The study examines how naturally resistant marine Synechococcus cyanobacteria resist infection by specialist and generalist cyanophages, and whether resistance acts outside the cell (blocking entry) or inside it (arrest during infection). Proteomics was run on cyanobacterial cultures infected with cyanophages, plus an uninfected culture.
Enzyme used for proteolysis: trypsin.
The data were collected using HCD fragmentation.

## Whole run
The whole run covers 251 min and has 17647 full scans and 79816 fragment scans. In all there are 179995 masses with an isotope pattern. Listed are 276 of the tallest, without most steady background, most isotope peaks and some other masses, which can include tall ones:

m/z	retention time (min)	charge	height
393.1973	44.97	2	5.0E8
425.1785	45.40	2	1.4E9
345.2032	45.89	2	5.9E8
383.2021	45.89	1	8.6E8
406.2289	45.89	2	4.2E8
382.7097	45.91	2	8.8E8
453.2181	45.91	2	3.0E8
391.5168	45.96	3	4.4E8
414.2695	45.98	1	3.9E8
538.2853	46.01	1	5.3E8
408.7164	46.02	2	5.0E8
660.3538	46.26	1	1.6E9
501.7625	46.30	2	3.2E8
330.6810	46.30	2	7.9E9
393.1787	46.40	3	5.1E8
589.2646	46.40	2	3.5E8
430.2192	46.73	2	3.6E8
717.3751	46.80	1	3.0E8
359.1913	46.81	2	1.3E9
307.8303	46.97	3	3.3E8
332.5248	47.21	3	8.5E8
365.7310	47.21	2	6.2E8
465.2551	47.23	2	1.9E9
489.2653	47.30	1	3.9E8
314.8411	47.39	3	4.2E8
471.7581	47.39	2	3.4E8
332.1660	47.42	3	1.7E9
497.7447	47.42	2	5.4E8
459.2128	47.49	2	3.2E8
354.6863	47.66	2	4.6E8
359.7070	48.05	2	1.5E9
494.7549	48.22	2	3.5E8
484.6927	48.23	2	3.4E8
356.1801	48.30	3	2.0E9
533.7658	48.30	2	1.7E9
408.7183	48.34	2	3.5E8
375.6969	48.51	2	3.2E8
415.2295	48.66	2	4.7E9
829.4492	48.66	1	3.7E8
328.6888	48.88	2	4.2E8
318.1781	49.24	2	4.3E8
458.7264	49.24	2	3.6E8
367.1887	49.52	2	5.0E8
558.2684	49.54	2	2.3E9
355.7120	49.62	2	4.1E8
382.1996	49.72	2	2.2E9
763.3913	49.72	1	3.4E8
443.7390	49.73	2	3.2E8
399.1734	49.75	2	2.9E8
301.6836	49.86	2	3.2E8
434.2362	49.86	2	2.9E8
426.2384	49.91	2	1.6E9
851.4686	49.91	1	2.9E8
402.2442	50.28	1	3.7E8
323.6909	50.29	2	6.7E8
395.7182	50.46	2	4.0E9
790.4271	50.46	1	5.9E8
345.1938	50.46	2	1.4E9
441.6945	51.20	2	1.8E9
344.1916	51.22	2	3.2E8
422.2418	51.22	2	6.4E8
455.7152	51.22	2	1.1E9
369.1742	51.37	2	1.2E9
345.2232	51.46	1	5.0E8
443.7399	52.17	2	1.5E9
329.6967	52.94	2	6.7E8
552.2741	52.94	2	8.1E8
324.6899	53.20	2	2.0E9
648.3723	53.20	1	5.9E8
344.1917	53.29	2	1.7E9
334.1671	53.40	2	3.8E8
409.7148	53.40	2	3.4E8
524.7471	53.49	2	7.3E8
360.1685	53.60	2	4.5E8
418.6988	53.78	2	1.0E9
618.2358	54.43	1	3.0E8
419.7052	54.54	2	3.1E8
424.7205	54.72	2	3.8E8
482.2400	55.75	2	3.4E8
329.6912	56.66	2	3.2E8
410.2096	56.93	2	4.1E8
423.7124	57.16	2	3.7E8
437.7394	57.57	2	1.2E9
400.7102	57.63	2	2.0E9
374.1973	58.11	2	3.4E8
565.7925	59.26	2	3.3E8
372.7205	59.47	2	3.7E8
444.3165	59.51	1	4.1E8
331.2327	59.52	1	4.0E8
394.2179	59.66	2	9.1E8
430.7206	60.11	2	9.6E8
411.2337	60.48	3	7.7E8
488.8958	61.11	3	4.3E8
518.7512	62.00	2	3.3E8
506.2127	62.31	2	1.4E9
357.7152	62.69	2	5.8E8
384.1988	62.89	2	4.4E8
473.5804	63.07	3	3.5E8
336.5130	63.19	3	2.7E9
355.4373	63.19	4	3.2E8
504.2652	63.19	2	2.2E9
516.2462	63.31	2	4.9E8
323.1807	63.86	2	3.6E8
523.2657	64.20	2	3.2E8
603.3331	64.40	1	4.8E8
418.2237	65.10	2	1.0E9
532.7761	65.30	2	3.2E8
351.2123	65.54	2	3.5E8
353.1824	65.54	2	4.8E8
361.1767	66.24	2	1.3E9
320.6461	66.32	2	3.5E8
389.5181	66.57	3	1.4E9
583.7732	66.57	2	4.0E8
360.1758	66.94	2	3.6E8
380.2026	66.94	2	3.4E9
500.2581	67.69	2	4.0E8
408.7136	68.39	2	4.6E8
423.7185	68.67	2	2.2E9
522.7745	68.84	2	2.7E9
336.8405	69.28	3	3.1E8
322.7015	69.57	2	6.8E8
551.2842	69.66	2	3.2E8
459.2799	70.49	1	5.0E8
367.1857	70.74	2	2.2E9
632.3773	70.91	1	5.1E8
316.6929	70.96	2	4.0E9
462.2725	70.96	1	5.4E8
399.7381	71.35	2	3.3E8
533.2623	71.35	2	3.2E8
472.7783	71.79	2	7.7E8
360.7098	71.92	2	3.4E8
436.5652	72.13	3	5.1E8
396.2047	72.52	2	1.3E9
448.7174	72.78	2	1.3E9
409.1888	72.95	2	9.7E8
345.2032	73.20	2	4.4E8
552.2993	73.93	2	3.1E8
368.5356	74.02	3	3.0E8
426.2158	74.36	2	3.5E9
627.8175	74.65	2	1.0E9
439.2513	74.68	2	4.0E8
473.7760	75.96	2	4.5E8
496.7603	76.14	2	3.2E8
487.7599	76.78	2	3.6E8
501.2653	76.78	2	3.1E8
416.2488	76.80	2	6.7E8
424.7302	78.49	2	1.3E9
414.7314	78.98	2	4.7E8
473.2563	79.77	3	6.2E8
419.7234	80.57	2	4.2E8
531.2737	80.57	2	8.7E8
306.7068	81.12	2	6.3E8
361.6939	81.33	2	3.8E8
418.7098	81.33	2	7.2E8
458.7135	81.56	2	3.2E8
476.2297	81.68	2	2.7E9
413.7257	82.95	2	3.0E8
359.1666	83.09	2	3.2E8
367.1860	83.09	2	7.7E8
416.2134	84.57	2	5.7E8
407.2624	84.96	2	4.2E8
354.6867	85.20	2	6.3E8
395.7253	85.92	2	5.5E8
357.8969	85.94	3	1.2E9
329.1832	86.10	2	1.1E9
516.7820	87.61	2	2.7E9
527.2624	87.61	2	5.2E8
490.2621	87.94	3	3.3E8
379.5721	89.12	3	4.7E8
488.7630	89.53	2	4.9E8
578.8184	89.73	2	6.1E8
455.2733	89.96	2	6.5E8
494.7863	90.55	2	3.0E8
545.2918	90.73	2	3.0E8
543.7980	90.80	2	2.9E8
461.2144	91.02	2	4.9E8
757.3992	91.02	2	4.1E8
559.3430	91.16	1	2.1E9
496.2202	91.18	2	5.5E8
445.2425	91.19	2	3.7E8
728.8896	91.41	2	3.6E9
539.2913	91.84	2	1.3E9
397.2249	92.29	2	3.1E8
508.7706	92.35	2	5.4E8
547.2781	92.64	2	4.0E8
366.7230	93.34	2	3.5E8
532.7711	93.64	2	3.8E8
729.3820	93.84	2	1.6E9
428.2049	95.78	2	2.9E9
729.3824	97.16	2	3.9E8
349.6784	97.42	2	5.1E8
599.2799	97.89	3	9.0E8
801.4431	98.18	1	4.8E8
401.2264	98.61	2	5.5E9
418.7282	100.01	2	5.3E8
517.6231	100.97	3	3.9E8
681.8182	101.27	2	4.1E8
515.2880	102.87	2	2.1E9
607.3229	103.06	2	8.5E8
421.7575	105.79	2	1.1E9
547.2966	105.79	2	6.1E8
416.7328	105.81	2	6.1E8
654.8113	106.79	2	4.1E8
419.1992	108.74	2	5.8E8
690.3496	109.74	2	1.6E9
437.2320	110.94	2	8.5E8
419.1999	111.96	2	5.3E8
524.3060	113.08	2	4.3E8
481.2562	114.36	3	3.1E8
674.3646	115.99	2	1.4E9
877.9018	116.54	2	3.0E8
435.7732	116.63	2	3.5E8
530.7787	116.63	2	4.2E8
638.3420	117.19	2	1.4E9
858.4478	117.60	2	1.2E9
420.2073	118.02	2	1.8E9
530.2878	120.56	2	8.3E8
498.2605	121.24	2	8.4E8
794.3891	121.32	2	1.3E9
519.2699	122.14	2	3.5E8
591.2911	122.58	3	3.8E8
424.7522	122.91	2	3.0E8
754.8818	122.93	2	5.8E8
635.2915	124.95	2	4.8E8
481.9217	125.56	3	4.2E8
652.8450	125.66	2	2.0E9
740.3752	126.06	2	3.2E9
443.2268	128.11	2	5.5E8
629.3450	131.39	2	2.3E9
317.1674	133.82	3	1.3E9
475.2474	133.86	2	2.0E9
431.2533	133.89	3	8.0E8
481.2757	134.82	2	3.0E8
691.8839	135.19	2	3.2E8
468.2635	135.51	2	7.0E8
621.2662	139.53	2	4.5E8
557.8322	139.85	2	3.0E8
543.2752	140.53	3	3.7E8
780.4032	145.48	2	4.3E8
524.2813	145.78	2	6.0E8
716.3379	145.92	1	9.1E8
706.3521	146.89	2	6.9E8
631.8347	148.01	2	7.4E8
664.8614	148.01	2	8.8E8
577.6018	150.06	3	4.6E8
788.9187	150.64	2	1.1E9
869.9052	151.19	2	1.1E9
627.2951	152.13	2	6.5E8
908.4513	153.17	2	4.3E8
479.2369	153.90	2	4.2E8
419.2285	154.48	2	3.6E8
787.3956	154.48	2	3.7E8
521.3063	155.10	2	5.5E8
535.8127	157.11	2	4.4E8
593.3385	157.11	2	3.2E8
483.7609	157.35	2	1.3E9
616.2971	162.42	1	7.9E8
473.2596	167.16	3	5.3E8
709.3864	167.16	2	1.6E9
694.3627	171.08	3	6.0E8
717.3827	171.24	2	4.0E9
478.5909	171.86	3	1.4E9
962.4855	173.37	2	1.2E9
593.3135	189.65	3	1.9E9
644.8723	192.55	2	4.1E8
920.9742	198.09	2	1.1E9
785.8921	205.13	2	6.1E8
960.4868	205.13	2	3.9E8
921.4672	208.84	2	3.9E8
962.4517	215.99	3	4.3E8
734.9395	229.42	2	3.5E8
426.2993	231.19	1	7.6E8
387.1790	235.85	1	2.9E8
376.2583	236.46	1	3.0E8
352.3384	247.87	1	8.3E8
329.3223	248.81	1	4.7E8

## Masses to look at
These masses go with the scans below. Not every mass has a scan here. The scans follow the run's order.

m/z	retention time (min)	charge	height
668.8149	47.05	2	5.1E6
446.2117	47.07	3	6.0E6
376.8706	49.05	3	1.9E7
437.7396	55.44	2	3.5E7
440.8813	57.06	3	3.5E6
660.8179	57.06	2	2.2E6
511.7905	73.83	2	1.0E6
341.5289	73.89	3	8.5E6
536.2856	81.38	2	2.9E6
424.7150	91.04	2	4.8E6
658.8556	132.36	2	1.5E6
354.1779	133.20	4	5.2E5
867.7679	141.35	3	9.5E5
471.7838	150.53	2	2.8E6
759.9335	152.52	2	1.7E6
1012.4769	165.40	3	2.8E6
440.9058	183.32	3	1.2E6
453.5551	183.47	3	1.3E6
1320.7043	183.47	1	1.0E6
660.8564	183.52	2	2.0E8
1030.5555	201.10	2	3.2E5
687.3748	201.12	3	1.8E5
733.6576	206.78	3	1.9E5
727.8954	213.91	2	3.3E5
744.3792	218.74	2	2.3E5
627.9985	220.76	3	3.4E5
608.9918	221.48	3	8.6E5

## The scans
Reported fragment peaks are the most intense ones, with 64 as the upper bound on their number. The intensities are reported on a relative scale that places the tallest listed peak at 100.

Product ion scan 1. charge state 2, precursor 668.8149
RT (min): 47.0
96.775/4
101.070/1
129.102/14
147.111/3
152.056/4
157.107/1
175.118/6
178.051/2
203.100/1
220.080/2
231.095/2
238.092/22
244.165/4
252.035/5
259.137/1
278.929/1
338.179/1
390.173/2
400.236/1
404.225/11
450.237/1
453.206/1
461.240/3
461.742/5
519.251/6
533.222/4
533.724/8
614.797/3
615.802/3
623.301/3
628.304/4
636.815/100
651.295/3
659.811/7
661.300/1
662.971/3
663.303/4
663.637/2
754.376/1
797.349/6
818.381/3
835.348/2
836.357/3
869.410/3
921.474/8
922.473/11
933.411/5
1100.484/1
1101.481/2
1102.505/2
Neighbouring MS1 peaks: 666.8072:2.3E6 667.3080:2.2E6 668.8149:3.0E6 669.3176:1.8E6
Ions assigned:
Imm-Q	101.070
y1-H2O	157.107
y1	175.118
y2-NH3	259.137
y4	404.225
y5	519.251
precursor-CH4SO 2+	636.815
precursor-H2O 2+	659.811
b7	818.381
b8-CH4SO	869.410
b8	933.411
Top hit: RVQTAM(+15.99)DDGATR
P(correct): 90%

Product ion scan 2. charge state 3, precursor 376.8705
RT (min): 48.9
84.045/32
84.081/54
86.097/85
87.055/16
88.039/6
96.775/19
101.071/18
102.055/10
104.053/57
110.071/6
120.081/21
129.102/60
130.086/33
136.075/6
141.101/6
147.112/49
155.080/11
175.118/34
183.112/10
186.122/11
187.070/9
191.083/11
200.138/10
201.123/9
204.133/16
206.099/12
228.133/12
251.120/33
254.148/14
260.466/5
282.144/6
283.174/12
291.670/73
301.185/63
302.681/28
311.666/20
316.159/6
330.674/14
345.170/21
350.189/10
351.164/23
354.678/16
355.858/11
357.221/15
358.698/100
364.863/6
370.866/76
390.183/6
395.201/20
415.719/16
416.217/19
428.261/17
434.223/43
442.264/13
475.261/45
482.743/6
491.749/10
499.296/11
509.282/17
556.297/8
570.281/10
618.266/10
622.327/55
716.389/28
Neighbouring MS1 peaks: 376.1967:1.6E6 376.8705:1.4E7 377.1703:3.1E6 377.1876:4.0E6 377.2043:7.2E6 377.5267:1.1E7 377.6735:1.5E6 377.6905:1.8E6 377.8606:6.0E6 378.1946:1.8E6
Ions assigned:
Imm-E-H2O	84.045
Imm-K-NH3	84.081
Imm-L/I	86.097
Imm-N	87.055
a1	101.071
Imm-E	102.055
y1-H2O	129.102
y1-NH3	130.086
y1	147.112
b3-NH3	282.144
y6-NH3 2+	350.189
y6 2+	358.698
precursor-H2O 3+	370.866
b4-H2O	395.201
y7 2+	415.719
y4	434.223
b9-H2O 2+	482.743
b9 2+	491.749
internal PK(+57.02)TGE	570.281
y6	716.389
Top hit: QGLNPK(+57.02)TGEK
P(correct): 40%

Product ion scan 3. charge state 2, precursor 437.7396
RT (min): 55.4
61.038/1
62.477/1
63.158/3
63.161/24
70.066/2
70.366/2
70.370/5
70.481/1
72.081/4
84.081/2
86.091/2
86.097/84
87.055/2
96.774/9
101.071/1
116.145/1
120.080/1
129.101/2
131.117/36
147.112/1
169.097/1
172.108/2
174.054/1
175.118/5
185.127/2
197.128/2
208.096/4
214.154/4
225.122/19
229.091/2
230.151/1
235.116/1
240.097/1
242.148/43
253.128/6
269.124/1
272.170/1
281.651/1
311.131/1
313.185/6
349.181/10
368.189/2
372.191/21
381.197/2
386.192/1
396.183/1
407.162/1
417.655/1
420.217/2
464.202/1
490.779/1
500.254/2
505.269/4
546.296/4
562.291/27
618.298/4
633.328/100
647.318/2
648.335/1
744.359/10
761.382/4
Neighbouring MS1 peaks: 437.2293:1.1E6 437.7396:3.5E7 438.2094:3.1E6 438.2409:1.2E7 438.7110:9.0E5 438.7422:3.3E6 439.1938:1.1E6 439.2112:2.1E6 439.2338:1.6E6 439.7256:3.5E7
Ions assigned:
Imm-V	72.081
Imm-L/I	86.097
Imm-Q	101.071
y1	175.118
a2	214.154
b2-NH3	225.122
b2	242.148
y6 2+	281.651
b3	313.185
y3	349.181
y8-H2O 2+	372.191
y8 2+	381.197
y5	505.269
y6	562.291
y7	633.328
y8-NH3	744.359
y8	761.382
Top hit: LQAGGVSSR
P(correct): 98%

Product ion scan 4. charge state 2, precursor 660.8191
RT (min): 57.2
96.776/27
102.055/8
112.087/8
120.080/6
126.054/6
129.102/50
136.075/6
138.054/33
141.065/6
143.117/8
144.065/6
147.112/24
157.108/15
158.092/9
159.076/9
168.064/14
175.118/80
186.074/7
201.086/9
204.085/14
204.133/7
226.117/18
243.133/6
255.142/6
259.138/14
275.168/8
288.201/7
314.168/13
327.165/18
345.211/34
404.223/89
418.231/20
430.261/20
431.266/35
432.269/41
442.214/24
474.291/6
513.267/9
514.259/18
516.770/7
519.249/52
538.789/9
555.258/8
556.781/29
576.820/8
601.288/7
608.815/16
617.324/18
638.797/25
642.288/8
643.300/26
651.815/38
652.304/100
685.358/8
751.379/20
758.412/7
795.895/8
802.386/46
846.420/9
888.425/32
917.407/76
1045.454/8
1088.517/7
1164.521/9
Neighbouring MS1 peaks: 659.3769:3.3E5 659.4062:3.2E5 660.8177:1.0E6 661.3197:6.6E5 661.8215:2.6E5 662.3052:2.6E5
Against scan 1, this peptide measures about 15.99 Da lighter. Shared peaks include that scan's y1, y4 and y5. Shifted by that mass: that scan's b7 to 802.386, b8 to 917.407.
Ions assigned:
Imm-R-NH3	112.087
y1-H2O	157.108
y1-NH3	158.092
y1	175.118
y2-NH3	259.138
y4	404.223
y5	519.249
precursor-H2O 2+	651.815
precursor-NH3 2+	652.304
b7	802.386
b8	917.407
b10	1045.454
y11	1164.521
Top hit: RVQTAMDDGATR
P(correct): 90%

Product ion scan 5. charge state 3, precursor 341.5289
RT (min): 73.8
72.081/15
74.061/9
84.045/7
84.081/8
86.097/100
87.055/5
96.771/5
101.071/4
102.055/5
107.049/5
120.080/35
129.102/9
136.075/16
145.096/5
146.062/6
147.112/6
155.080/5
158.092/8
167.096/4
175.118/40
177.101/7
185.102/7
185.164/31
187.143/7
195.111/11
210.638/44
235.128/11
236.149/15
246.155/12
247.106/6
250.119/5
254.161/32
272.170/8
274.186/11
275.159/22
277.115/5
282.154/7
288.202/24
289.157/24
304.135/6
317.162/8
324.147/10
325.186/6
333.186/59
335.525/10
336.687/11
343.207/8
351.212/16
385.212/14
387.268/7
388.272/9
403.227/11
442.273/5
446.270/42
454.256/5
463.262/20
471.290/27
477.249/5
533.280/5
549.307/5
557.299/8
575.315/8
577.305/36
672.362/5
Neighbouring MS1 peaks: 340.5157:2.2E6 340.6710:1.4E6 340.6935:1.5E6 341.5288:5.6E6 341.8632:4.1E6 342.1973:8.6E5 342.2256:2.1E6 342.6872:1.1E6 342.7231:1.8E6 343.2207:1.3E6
Ions assigned:
Imm-E-H2O	84.045
Imm-L/I	86.097
Imm-E	102.055
y1-NH3	158.092
y3 2+	167.096
y1	175.118
internal PP	195.111
b2-H2O	236.149
y2	246.155
b2	254.161
b5 2+	289.157
y3	333.186
precursor-H2O 3+	335.525
y6 2+	336.687
b3	351.212
y7 2+	385.212
y4	446.270
y8-H2O 2+	454.256
y8 2+	463.262
y5-H2O	557.299
y5	575.315
b5	577.305
y6	672.362
Top hit: PRPPELSAR
P(correct): 99%

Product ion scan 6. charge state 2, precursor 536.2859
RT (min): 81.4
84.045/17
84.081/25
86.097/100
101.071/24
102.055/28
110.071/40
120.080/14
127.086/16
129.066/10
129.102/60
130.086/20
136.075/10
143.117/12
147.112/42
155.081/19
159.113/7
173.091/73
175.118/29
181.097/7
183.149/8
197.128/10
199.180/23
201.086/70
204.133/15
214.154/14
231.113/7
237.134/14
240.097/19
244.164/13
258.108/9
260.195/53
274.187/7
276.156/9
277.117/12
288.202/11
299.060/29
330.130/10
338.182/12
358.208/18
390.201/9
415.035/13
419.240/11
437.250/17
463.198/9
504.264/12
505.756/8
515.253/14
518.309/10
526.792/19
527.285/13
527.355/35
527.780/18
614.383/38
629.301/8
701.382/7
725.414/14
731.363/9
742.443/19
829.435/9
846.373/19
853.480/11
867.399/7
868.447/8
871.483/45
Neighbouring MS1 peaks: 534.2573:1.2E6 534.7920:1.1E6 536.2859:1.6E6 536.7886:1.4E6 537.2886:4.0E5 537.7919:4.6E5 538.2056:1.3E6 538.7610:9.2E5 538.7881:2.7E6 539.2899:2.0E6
Ions assigned:
Imm-E-H2O	84.045
Imm-K-NH3	84.081
Imm-L/I	86.097
Imm-Q	101.071
Imm-E	102.055
internal PG-CO	127.086
y1-H2O	129.102
y1-NH3	130.086
y1	147.112
internal PG	155.081
a2	173.091
b2	201.086
internal EQ-H2O	240.097
internal EQ	258.108
y2	260.195
b3	330.130
precursor-H2O 2+	527.285
y5	527.355
y6	614.383
y7-NH3	725.414
y7	742.443
y8-H2O	853.480
y8	871.483
Top hit: AEEQSPGIIK
P(correct): 99%

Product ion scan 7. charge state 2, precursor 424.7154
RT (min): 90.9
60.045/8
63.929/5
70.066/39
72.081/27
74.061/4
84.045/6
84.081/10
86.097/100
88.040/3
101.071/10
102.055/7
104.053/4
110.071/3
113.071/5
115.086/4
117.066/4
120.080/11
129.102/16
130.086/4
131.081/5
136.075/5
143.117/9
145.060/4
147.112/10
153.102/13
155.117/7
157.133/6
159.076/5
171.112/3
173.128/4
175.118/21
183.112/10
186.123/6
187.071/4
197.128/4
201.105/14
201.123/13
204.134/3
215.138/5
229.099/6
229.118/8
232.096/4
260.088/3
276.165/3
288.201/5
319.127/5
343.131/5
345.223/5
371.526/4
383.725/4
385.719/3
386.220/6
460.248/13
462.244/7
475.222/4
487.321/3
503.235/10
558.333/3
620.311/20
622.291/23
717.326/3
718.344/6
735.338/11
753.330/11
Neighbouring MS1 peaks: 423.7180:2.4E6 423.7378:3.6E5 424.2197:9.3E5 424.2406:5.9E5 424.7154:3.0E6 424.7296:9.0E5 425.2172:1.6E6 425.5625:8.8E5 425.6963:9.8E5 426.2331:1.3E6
Ions assigned:
Imm-T	74.061
Imm-L/I	86.097
Imm-D	88.040
y1	175.118
a2	201.123
b2	229.118
y2	276.165
y3	462.244
y5	620.311
y6-H2O	717.326
y6	735.338
Top hit: LDGTWTR
P(correct): 95%

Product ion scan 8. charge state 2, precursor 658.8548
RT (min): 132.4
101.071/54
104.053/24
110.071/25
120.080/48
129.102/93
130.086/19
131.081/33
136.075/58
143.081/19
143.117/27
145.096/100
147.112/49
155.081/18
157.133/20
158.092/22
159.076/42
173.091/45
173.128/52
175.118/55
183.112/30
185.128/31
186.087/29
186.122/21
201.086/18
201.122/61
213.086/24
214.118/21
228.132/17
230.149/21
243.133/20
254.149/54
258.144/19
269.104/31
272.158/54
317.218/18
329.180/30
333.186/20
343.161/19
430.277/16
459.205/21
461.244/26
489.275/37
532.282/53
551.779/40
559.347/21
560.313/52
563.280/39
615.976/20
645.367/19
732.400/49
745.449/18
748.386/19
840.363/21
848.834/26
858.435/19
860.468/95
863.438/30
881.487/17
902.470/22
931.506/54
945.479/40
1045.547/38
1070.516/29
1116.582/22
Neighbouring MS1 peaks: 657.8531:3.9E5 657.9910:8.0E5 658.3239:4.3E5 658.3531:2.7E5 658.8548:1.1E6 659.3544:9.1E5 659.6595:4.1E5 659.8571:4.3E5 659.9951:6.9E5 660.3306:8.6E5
Ions assigned:
y1-H2O	129.102
y1-NH3	130.086
y1	147.112
a2	173.128
b2-H2O	183.112
b2	201.122
b3-H2O	254.149
b3	272.158
y3	317.218
y5	559.347
y7	745.449
y8	860.468
y9	931.506
y10	1045.547
y11	1116.582
Top hit: LSANAN(+0.98)SVLEAVK
P(correct): 99%

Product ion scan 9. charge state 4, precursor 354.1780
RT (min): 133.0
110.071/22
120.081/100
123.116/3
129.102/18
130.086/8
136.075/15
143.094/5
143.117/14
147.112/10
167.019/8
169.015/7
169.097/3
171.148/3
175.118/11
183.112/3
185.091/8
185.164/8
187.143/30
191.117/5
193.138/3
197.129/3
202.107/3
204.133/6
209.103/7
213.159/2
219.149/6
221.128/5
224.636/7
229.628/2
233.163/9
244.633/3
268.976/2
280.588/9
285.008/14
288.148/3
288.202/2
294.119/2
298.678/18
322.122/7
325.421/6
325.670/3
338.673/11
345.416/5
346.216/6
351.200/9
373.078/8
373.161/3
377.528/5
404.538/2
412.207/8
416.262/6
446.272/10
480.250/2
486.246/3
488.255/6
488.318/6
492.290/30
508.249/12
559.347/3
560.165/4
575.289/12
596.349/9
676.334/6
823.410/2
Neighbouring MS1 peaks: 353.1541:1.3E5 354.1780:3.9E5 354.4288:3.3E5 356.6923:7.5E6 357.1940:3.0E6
Ions assigned:
Imm-H	110.071
Imm-F	120.081
y1-H2O	129.102
y1-NH3	130.086
y1	147.112
a2	185.091
y2	204.133
y4 2+	244.633
y5 2+	288.148
y12 4+	325.421
y12 4+ isotope	325.670
y6 2+	338.673
y3	351.200
y10 3+	377.528
y7 2+	412.207
y4	488.255
y5	575.289
y6	676.334
y7	823.410
Top hit: DPAHGLFTSHFGK
P(correct): 99%

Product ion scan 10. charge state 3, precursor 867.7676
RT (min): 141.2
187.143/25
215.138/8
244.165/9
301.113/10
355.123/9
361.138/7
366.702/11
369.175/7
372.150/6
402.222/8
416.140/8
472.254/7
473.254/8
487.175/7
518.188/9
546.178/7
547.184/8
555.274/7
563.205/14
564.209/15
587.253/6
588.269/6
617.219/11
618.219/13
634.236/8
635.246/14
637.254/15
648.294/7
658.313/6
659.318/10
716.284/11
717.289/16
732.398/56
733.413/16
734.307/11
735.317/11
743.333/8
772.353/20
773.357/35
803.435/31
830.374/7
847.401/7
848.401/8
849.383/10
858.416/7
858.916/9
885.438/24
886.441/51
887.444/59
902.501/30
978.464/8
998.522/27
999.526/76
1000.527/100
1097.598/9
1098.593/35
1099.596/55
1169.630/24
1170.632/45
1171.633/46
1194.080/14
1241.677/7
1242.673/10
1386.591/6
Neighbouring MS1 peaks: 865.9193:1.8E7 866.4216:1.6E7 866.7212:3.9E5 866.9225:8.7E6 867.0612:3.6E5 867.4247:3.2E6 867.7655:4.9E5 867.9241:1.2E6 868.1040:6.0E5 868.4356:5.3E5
Ions assigned:
a2	187.143
b2	215.138
y6 2+	366.702
y7 2+	402.222
y6	732.398
y7	803.435
y8	902.501
y22 2+	1194.080
Top hit: TLPDGVSVSQDNNC(+57.02)IVVAPSTSK(+57.02)R
P(correct): 35%

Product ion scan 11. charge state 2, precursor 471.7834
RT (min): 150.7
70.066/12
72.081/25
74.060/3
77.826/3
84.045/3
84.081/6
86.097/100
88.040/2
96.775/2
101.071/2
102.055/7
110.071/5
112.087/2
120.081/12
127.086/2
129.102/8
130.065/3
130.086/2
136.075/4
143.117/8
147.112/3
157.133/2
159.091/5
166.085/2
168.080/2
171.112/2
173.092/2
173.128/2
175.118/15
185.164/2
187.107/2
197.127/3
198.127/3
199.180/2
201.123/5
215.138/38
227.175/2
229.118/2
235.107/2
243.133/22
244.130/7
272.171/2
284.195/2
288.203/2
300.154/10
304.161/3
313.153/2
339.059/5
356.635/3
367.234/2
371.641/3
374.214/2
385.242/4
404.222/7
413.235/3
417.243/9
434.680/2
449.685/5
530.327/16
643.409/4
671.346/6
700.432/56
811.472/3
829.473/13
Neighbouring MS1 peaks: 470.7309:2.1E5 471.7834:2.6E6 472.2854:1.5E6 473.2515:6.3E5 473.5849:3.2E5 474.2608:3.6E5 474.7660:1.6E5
Ions assigned:
Imm-E-H2O	84.045
Imm-L/I	86.097
Imm-E	102.055
Imm-R-NH3	112.087
internal GL-CO	143.117
internal GL	171.112
y1	175.118
internal LL-CO	199.180
a2	215.138
internal LL	227.175
b2	243.133
internal GLL	284.195
b3	300.154
y2	304.161
a4	385.242
b4	413.235
y3	417.243
y4	530.327
y5	643.409
y6	700.432
y7	829.473
Top hit: LEGLLLER
P(correct): 99%

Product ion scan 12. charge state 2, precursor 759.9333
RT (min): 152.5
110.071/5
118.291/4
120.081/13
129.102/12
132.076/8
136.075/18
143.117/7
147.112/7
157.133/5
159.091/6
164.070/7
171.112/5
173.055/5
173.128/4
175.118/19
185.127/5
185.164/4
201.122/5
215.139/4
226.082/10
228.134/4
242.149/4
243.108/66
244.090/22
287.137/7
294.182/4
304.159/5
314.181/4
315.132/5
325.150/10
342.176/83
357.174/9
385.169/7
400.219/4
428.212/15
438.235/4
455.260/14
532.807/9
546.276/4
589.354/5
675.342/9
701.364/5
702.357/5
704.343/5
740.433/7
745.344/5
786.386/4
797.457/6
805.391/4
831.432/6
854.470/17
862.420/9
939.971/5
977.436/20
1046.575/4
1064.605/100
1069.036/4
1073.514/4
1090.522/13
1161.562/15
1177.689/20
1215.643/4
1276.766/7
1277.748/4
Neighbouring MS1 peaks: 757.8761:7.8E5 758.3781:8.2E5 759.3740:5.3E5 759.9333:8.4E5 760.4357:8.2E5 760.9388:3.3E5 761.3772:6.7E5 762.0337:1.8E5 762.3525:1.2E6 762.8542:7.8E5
Ions assigned:
y1-H2O	129.102
internal IG-CO	143.117
y1	147.112
internal AL-CO	157.133
internal IG	171.112
internal AL	185.127
y2-NH3	201.122
b2-NH3	226.082
internal QV	228.134
b2	243.108
a3	314.181
b3-NH3	325.150
b3	342.176
b4-NH3	438.235
b4	455.260
y12 2+	532.807
y13 2+	589.354
y8	740.433
y10	854.470
y12	1064.605
y13	1177.689
y14	1276.766
Top hit: NQVLPIGGPGPALSAK
P(correct): 90%
Looks chimeric with: DGALAIDGTSAGQWR/2 at m/z 759.37, with b2 173.055, y1 175.118, b3 244.090, b4 357.174, b5 428.212, y4 546.276, y6 704.343, y7 805.391, y8 862.420, y9 977.436, y10 1090.522, y11 1161.562

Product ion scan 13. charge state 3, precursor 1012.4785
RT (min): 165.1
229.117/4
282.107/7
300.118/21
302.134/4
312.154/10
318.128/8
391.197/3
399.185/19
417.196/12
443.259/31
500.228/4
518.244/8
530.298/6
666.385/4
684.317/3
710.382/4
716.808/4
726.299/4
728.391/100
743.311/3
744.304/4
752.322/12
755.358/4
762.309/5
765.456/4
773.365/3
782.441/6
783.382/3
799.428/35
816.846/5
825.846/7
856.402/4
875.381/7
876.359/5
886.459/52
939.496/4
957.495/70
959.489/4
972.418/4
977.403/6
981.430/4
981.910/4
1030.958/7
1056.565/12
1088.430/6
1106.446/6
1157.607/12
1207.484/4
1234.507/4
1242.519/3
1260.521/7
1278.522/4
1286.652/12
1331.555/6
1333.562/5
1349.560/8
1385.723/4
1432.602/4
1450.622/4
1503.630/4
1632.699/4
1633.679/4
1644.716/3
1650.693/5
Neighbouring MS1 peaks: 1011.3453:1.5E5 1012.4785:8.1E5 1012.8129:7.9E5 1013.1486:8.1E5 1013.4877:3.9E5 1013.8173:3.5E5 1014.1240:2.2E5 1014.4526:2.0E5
Ions assigned:
internal EV	229.117
b3-H2O	300.118
internal ETA	302.134
b3	318.128
b4-H2O	399.185
b4	417.196
y4	443.259
b5-H2O	500.228
b5	518.244
y7-H2O	710.382
y7	728.391
b7-H2O	744.304
b7	762.309
y8	799.428
b8	876.359
y9	886.459
y10	957.495
b9	977.403
y11	1056.565
b10-H2O	1088.430
b10	1106.446
y12	1157.607
b11	1207.484
b12-H2O	1260.521
b12	1278.522
y13	1286.652
b13-H2O	1331.555
b13	1349.560
y14	1385.723
b14-H2O	1432.602
b14	1450.622
b15-H2O	1503.630
b16	1650.693
Top hit: DTTVTDENTETAATAEVETVASAPTSPAQK
P(correct): 99%

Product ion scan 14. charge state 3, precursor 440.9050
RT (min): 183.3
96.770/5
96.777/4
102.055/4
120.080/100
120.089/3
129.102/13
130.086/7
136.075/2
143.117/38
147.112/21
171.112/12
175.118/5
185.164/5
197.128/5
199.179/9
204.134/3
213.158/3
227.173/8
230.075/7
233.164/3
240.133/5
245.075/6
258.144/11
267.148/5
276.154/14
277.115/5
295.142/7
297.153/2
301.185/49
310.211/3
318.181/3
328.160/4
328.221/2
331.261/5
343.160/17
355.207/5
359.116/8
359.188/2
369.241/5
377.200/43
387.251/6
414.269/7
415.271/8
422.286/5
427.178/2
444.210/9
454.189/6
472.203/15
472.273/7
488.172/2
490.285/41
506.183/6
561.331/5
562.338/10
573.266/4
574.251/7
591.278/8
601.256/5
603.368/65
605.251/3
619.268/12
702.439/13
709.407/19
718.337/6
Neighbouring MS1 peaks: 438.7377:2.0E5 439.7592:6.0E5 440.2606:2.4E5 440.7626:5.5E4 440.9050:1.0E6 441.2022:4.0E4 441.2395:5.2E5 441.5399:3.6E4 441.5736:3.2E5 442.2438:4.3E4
Ions assigned:
Imm-E	102.055
Imm-F	120.080
y1-H2O	129.102
y1-NH3	130.086
a2	143.117
y1	147.112
b2	171.112
internal VL-CO	185.164
internal LL-CO	199.179
internal VL	213.158
internal LL	227.173
internal GGD	230.075
internal DE	245.075
y2-H2O	258.144
y2	276.154
internal EF	277.115
internal LLT-H2O	310.211
internal LLT	328.221
b4	343.160
internal GGDE	359.116
y3-H2O	359.188
y3	377.200
b5-H2O	454.189
b5	472.203
y4-H2O	472.273
y4	490.285
a6	591.278
b6-H2O	601.256
y5	603.368
b6	619.268
y6	702.439
b7	718.337
Top hit: LGGDEFVLLTEK
P(correct): 99%

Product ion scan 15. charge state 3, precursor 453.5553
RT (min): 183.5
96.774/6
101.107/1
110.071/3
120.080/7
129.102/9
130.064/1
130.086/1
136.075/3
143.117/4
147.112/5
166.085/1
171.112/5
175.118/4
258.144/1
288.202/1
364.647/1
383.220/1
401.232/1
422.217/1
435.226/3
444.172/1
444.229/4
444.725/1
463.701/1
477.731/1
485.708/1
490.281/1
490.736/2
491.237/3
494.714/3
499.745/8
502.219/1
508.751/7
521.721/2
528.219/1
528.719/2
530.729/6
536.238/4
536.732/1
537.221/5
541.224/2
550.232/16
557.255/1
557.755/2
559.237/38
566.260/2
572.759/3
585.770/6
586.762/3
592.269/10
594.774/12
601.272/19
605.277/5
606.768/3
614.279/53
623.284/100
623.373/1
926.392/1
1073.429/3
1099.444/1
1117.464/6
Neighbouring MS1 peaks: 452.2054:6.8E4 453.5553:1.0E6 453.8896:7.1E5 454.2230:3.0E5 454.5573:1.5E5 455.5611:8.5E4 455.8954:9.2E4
Compared with scan 14, this peptide measures about 37.95 Da heavier. Shared peaks include scan 14's b2, y1 and y4.
Ions assigned:
Imm-K	101.107
Imm-F	120.080
y1-H2O	129.102
y1-NH3	130.086
a2	143.117
y1	147.112
b2	171.112
y2-H2O	258.144
y4	490.281
y8-H2O 2+	499.745
y8 2+	508.751
y9-H2O 2+	557.255
y9-NH3 2+	557.755
y9 2+	566.260
y10-H2O 2+	585.770
y10 2+	594.774
y11-H2O 2+	614.279
y11 2+	623.284
Top hit: LGGDEFVLLTEK, carrying a calcium ion in place of two protons (+37.947 Da) at an undetermined site
P(correct): 90%

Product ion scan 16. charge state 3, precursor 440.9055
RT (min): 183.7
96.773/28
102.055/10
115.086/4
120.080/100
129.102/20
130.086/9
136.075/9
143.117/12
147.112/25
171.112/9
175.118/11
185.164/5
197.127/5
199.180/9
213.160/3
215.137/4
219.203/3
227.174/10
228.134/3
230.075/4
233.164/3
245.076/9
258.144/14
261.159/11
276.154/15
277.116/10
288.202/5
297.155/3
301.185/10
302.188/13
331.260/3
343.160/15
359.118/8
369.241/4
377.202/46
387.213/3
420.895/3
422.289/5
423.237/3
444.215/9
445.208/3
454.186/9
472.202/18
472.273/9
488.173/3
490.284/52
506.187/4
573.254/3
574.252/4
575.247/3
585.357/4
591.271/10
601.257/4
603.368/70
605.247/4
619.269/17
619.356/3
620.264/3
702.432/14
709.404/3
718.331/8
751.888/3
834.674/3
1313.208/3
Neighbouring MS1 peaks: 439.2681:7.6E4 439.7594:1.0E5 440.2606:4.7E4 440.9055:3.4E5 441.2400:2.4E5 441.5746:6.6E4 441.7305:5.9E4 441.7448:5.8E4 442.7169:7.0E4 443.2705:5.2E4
Same precursor as scan 14 and at about the same time. Shared peaks include scan 14's b6, b7, y1, y2, y3, y4, y5 and y6.
Ions assigned:
Imm-E	102.055
Imm-F	120.080
y1-H2O	129.102
y1-NH3	130.086
a2	143.117
y1	147.112
b2	171.112
internal VL-CO	185.164
internal LT-H2O	197.127
internal LL-CO	199.180
internal VL	213.160
internal LT	215.137
internal LL	227.174
b3	228.134
internal GGD	230.075
internal DE	245.076
y2-H2O	258.144
y2	276.154
internal EF	277.116
y5 2+	302.188
b4	343.160
internal GGDE	359.118
y3	377.202
b5-H2O	454.186
b5	472.202
y4-H2O	472.273
y4	490.284
y5-H2O	585.357
a6	591.271
b6-H2O	601.257
y5	603.368
b6	619.269
y6	702.432
b7	718.331
Top hit: LGGDEFVLLTEK
P(correct): 99%

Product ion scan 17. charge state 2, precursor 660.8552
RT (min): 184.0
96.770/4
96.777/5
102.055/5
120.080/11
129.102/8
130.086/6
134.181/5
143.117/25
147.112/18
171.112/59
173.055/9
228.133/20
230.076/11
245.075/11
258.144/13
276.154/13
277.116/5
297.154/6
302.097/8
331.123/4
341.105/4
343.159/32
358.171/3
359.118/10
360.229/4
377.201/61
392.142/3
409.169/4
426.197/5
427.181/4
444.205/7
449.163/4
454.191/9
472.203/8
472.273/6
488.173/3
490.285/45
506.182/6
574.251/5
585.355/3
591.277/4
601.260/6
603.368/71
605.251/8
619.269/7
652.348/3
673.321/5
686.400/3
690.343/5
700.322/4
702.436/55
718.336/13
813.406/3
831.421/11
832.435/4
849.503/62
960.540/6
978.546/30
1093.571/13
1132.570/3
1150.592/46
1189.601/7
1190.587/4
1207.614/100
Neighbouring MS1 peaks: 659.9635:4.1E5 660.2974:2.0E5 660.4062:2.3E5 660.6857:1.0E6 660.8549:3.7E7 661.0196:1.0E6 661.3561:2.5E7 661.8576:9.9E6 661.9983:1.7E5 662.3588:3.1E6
Same neutral mass as scan 16, at another charge and at about the same time. The peaks in common include scan 16's b6, b7, y1, y2, y3, y4, y5 and y6.
Ions assigned:
Imm-E	102.055
Imm-F	120.080
y1-H2O	129.102
y1-NH3	130.086
a2	143.117
y1	147.112
b2	171.112
internal GD	173.055
b3	228.133
internal GGD	230.076
internal DE	245.075
y2-H2O	258.144
y2	276.154
internal EF	277.116
internal GDE	302.097
b4	343.159
internal GGDE	359.118
internal FVL	360.229
y3	377.201
internal DEF	392.142
a5	444.205
internal GDEF	449.163
b5-H2O	454.191
b5	472.203
y4-H2O	472.273
y4	490.285
y5-H2O	585.355
a6	591.277
b6-H2O	601.260
y5	603.368
b6	619.269
a7	690.343
b7-H2O	700.322
y6	702.436
b7	718.336
b8-H2O	813.406
b8	831.421
y7	849.503
y8-H2O	960.540
y8	978.546
y9	1093.571
y10	1150.592
y11-H2O	1189.601
y11-NH3	1190.587
y11	1207.614
Top hit: LGGDEFVLLTEK
P(correct): 99%

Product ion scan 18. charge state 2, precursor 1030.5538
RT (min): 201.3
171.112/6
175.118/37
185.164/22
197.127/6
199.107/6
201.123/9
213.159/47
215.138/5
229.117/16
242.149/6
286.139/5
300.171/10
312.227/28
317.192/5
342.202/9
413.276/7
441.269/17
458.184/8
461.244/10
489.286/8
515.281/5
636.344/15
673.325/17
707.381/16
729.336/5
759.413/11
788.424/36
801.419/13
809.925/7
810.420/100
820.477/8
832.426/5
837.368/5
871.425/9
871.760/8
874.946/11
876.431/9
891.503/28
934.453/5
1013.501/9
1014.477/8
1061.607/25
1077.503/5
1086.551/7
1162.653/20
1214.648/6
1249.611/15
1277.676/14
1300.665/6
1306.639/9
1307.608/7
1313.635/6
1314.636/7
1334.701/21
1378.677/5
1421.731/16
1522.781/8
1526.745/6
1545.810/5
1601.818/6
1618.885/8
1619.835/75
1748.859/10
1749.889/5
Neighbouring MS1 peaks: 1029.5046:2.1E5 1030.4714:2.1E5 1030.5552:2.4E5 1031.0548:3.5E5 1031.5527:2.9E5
Ions assigned:
internal GI	171.112
y1	175.118
a2	185.164
internal PT	199.107
internal VE-CO	201.123
b2	213.159
internal VE	229.117
internal GIA	242.149
internal PTS	286.139
b3	312.227
y3	317.192
internal IVE	342.202
a4	413.276
b4	441.269
internal PTSGN(+0.98)	458.184
y6	636.344
y7	707.381
y17-H2O 2+	801.419
y17 2+	810.420
y18 2+	874.946
y9	891.503
y11	1061.607
y12	1162.653
y13	1277.676
y14	1334.701
y15	1421.731
y16	1522.781
y17-H2O	1601.818
y17	1619.835
Top hit: VIVEPTSGN(+0.98)TGIALAFTAAAR
P(correct): 99%

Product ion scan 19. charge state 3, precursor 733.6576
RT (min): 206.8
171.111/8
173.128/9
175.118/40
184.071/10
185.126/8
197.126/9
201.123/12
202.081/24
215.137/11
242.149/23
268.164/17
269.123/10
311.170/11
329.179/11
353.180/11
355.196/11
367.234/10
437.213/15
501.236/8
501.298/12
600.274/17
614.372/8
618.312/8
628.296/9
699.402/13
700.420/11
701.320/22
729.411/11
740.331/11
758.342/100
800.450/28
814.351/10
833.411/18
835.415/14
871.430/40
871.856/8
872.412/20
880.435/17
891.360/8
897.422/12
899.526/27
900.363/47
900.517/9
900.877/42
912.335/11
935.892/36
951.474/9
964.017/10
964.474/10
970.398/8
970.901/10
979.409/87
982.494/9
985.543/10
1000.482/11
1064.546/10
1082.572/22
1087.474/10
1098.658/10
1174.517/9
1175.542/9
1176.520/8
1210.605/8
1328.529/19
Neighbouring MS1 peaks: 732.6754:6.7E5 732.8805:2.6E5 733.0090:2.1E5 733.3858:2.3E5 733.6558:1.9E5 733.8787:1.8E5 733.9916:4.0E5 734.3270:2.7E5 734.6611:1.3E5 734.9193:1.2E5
Ions assigned:
internal GI	171.111
internal IS-CO	173.128
y1	175.118
internal IS	201.123
b3	242.149
b4-H2O	311.170
b4	329.179
y3	437.213
y4	600.274
y5	701.320
y6-H2O	740.331
y6	758.342
y7	871.430
y15 2+	871.856
y16-H2O 2+	891.360
y16 2+	900.363
b10	912.335
y17 2+	935.892
y18-H2O 2+	970.398
y18-NH3 2+	970.901
y18 2+	979.409
y8	1000.482
y10	1174.517
b14	1328.529
Top hit: AGISAGDC(+57.02)ASLSSEIGTYFDR with a sodium ion in place of a proton (+21.982 Da); the site is not settled
P(correct): 90%

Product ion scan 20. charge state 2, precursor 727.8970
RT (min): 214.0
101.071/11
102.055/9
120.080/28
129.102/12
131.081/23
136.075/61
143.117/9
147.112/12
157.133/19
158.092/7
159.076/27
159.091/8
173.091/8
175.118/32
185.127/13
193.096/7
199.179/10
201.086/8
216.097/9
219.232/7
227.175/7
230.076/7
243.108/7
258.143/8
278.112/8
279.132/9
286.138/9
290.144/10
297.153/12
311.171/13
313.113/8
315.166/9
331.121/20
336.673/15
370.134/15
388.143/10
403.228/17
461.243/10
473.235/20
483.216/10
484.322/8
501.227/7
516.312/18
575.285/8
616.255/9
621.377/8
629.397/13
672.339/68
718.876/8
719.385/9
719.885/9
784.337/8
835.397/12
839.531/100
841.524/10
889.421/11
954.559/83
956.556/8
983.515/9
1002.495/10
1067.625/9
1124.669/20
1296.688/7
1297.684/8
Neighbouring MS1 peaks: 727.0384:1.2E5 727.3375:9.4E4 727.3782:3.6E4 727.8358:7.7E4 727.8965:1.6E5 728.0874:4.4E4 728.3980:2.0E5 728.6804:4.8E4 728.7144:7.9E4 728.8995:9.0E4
Ions assigned:
a2	131.081
y1-NH3	158.092
b2	159.076
y1	175.118
internal LL-CO	199.179
b3	216.097
internal LL	227.175
internal GN(+0.98)G	230.076
internal N(+0.98)GI	286.138
y2	290.144
b4-H2O	313.113
b4	331.121
b5-H2O	370.134
b5	388.143
y3	403.228
a6	473.235
b6-H2O	483.216
b6	501.227
y4	516.312
b7	616.255
y5	629.397
precursor-NH3 2+	719.385
precursor-NH3 2+ isotope	719.885
y7	839.531
y8	954.559
y10	1124.669
Top hit: SAGN(+0.98)GIDPLLLIDR
P(correct): 99%

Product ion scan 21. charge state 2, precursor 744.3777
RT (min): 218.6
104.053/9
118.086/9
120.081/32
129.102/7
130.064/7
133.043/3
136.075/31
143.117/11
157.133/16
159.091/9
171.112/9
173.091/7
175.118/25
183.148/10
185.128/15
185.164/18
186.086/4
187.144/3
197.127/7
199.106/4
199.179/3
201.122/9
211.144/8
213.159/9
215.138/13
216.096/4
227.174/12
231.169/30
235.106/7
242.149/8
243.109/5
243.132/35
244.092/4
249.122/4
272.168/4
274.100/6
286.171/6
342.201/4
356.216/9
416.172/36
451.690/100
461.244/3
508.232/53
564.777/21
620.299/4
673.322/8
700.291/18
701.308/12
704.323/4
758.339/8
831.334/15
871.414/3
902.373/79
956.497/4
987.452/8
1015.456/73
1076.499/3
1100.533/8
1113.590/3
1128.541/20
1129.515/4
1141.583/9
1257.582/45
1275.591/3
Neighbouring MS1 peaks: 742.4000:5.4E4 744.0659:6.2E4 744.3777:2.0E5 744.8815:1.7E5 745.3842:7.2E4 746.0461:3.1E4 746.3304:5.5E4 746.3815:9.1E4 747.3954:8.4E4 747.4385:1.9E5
Ions assigned:
Imm-M	104.053
y1	118.086
internal AI-CO	157.133
internal AI	185.128
internal NA	186.086
internal II-CO	199.179
y2-H2O	213.159
internal IE-CO	215.138
internal II	227.174
y2	231.169
internal IE	243.132
y3-H2O	342.201
internal IIE	356.216
b7 2+	416.172
b8 2+	451.690
b9 2+	508.232
b10 2+	564.777
b6	700.291
b7	831.334
b8	902.373
b9	1015.456
b10	1128.541
y10-H2O	1141.583
b11	1257.582
Top hit: RGDNAE(+57.02)MAIIELV
P(correct): 30%
Other possibilities: (+57.02)-RGDNAEMAIIELV (25%); RGD(+57.02)NAEMAIIELV (10%)
Too few site-determining ions to place the modification firmly.

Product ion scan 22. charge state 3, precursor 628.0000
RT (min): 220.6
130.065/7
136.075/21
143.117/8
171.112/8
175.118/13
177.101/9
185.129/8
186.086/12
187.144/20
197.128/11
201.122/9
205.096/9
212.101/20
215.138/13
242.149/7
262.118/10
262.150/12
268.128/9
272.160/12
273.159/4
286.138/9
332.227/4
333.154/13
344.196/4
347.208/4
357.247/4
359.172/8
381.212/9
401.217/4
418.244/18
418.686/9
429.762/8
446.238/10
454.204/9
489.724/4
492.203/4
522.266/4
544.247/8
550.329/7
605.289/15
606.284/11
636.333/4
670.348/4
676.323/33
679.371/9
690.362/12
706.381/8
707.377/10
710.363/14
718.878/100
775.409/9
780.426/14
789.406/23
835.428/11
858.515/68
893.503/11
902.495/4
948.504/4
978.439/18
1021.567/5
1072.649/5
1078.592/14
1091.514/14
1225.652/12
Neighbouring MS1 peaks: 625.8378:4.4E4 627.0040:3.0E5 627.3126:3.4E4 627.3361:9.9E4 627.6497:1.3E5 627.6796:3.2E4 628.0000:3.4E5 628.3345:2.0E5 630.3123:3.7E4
Ions assigned:
internal GFG	262.118
y2	332.227
b4	333.154
internal PNF	359.172
a5	418.244
b5	446.238
internal PNFGQ	544.247
y4	550.329
y11 2+	670.348
y5	679.371
y12-NH3 2+	710.363
y12 2+	718.878
y13 2+	775.409
y6	780.426
y7	893.503
y8	1021.567
y9	1078.592
y10	1225.652
Top hit: AGFGLPNFGQLTEAFK(+57.02)K
P(correct): 65%
Other possibilities: AGFGLPNFGQLTEAFKK(+57.02) (10%)
Too few site-determining ions to place the modification firmly.

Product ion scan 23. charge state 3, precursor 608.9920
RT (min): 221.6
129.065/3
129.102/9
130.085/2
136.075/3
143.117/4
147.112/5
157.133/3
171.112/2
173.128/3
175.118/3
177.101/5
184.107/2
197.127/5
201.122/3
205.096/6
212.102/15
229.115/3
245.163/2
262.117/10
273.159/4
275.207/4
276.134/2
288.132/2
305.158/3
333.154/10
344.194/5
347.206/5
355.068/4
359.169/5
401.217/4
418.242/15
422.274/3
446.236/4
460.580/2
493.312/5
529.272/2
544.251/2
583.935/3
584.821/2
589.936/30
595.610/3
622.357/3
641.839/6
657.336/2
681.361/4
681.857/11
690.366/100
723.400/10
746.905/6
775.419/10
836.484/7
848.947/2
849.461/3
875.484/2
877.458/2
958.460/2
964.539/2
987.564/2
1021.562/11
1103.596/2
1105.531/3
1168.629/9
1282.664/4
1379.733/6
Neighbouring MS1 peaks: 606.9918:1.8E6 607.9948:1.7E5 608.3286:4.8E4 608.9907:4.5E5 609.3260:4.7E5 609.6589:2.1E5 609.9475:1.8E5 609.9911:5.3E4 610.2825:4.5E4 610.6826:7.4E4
Ions assigned:
b2	129.065
y1-H2O	129.102
y1-NH3	130.085
internal GL-CO	143.117
y1	147.112
internal GL	171.112
internal GF-CO	177.101
internal PN-CO	184.107
internal GF	205.096
internal PN	212.102
internal NF	262.117
y2	275.207
b3	276.134
a4	305.158
b4	333.154
internal AFK	347.206
internal PNF	359.169
a5	418.242
y3	422.274
b5	446.236
y4	493.312
internal PNFGQ	544.251
y10 2+	584.821
y5	622.357
y11 2+	641.839
b7	657.336
y12-H2O 2+	681.361
y12-NH3 2+	681.857
y12 2+	690.366
y6	723.400
y13 2+	746.905
y14 2+	775.419
y7	836.484
y15 2+	848.947
y16 2+	877.458
y8	964.539
y9	1021.562
y10	1168.629
y11	1282.664
y12	1379.733
Top hit: AGFGLPNFGQLTEAFKK
P(correct): 99%

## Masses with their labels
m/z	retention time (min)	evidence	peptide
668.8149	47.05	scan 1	RVQTAM(+15.99)DDGATR
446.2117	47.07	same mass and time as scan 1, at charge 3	RVQTAM(+15.99)DDGATR
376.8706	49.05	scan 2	QGLNPK(+57.02)TGEK (only a guess)
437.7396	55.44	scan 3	LQAGGVSSR
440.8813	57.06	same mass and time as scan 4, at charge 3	RVQTAMDDGATR
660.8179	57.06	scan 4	RVQTAMDDGATR
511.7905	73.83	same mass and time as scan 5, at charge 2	PRPPELSAR
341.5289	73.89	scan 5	PRPPELSAR
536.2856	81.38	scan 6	AEEQSPGIIK
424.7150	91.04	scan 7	LDGTWTR
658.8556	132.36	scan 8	LSANAN(+0.98)SVLEAVK
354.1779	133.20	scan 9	DPAHGLFTSHFGK
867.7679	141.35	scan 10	TLPDGVSVSQDNNC(+57.02)IVVAPSTSK(+57.02)R (only a guess)
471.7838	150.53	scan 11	LEGLLLER
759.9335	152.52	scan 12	NQVLPIGGPGPALSAK
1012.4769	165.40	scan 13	DTTVTDENTETAATAEVETVASAPTSPAQK
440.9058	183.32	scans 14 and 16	LGGDEFVLLTEK
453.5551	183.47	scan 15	LGGDEFVLLTEK with a calcium ion in place of two protons (+37.947 Da) (unlocalised)
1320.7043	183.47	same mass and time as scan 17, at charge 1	LGGDEFVLLTEK
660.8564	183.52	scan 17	LGGDEFVLLTEK
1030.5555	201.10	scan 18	VIVEPTSGN(+0.98)TGIALAFTAAAR
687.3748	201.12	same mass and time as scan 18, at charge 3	VIVEPTSGN(+0.98)TGIALAFTAAAR
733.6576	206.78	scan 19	AGISAGDC(+57.02)ASLSSEIGTYFDR with a sodium ion in place of a proton (+21.982 Da); the site is not settled
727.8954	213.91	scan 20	SAGN(+0.98)GIDPLLLIDR
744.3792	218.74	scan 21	RGDNAE(+57.02)MAIIELV (only a guess)
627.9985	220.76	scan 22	AGFGLPNFGQLTEAFK(+57.02)K (uncertain)
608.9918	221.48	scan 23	AGFGLPNFGQLTEAFKK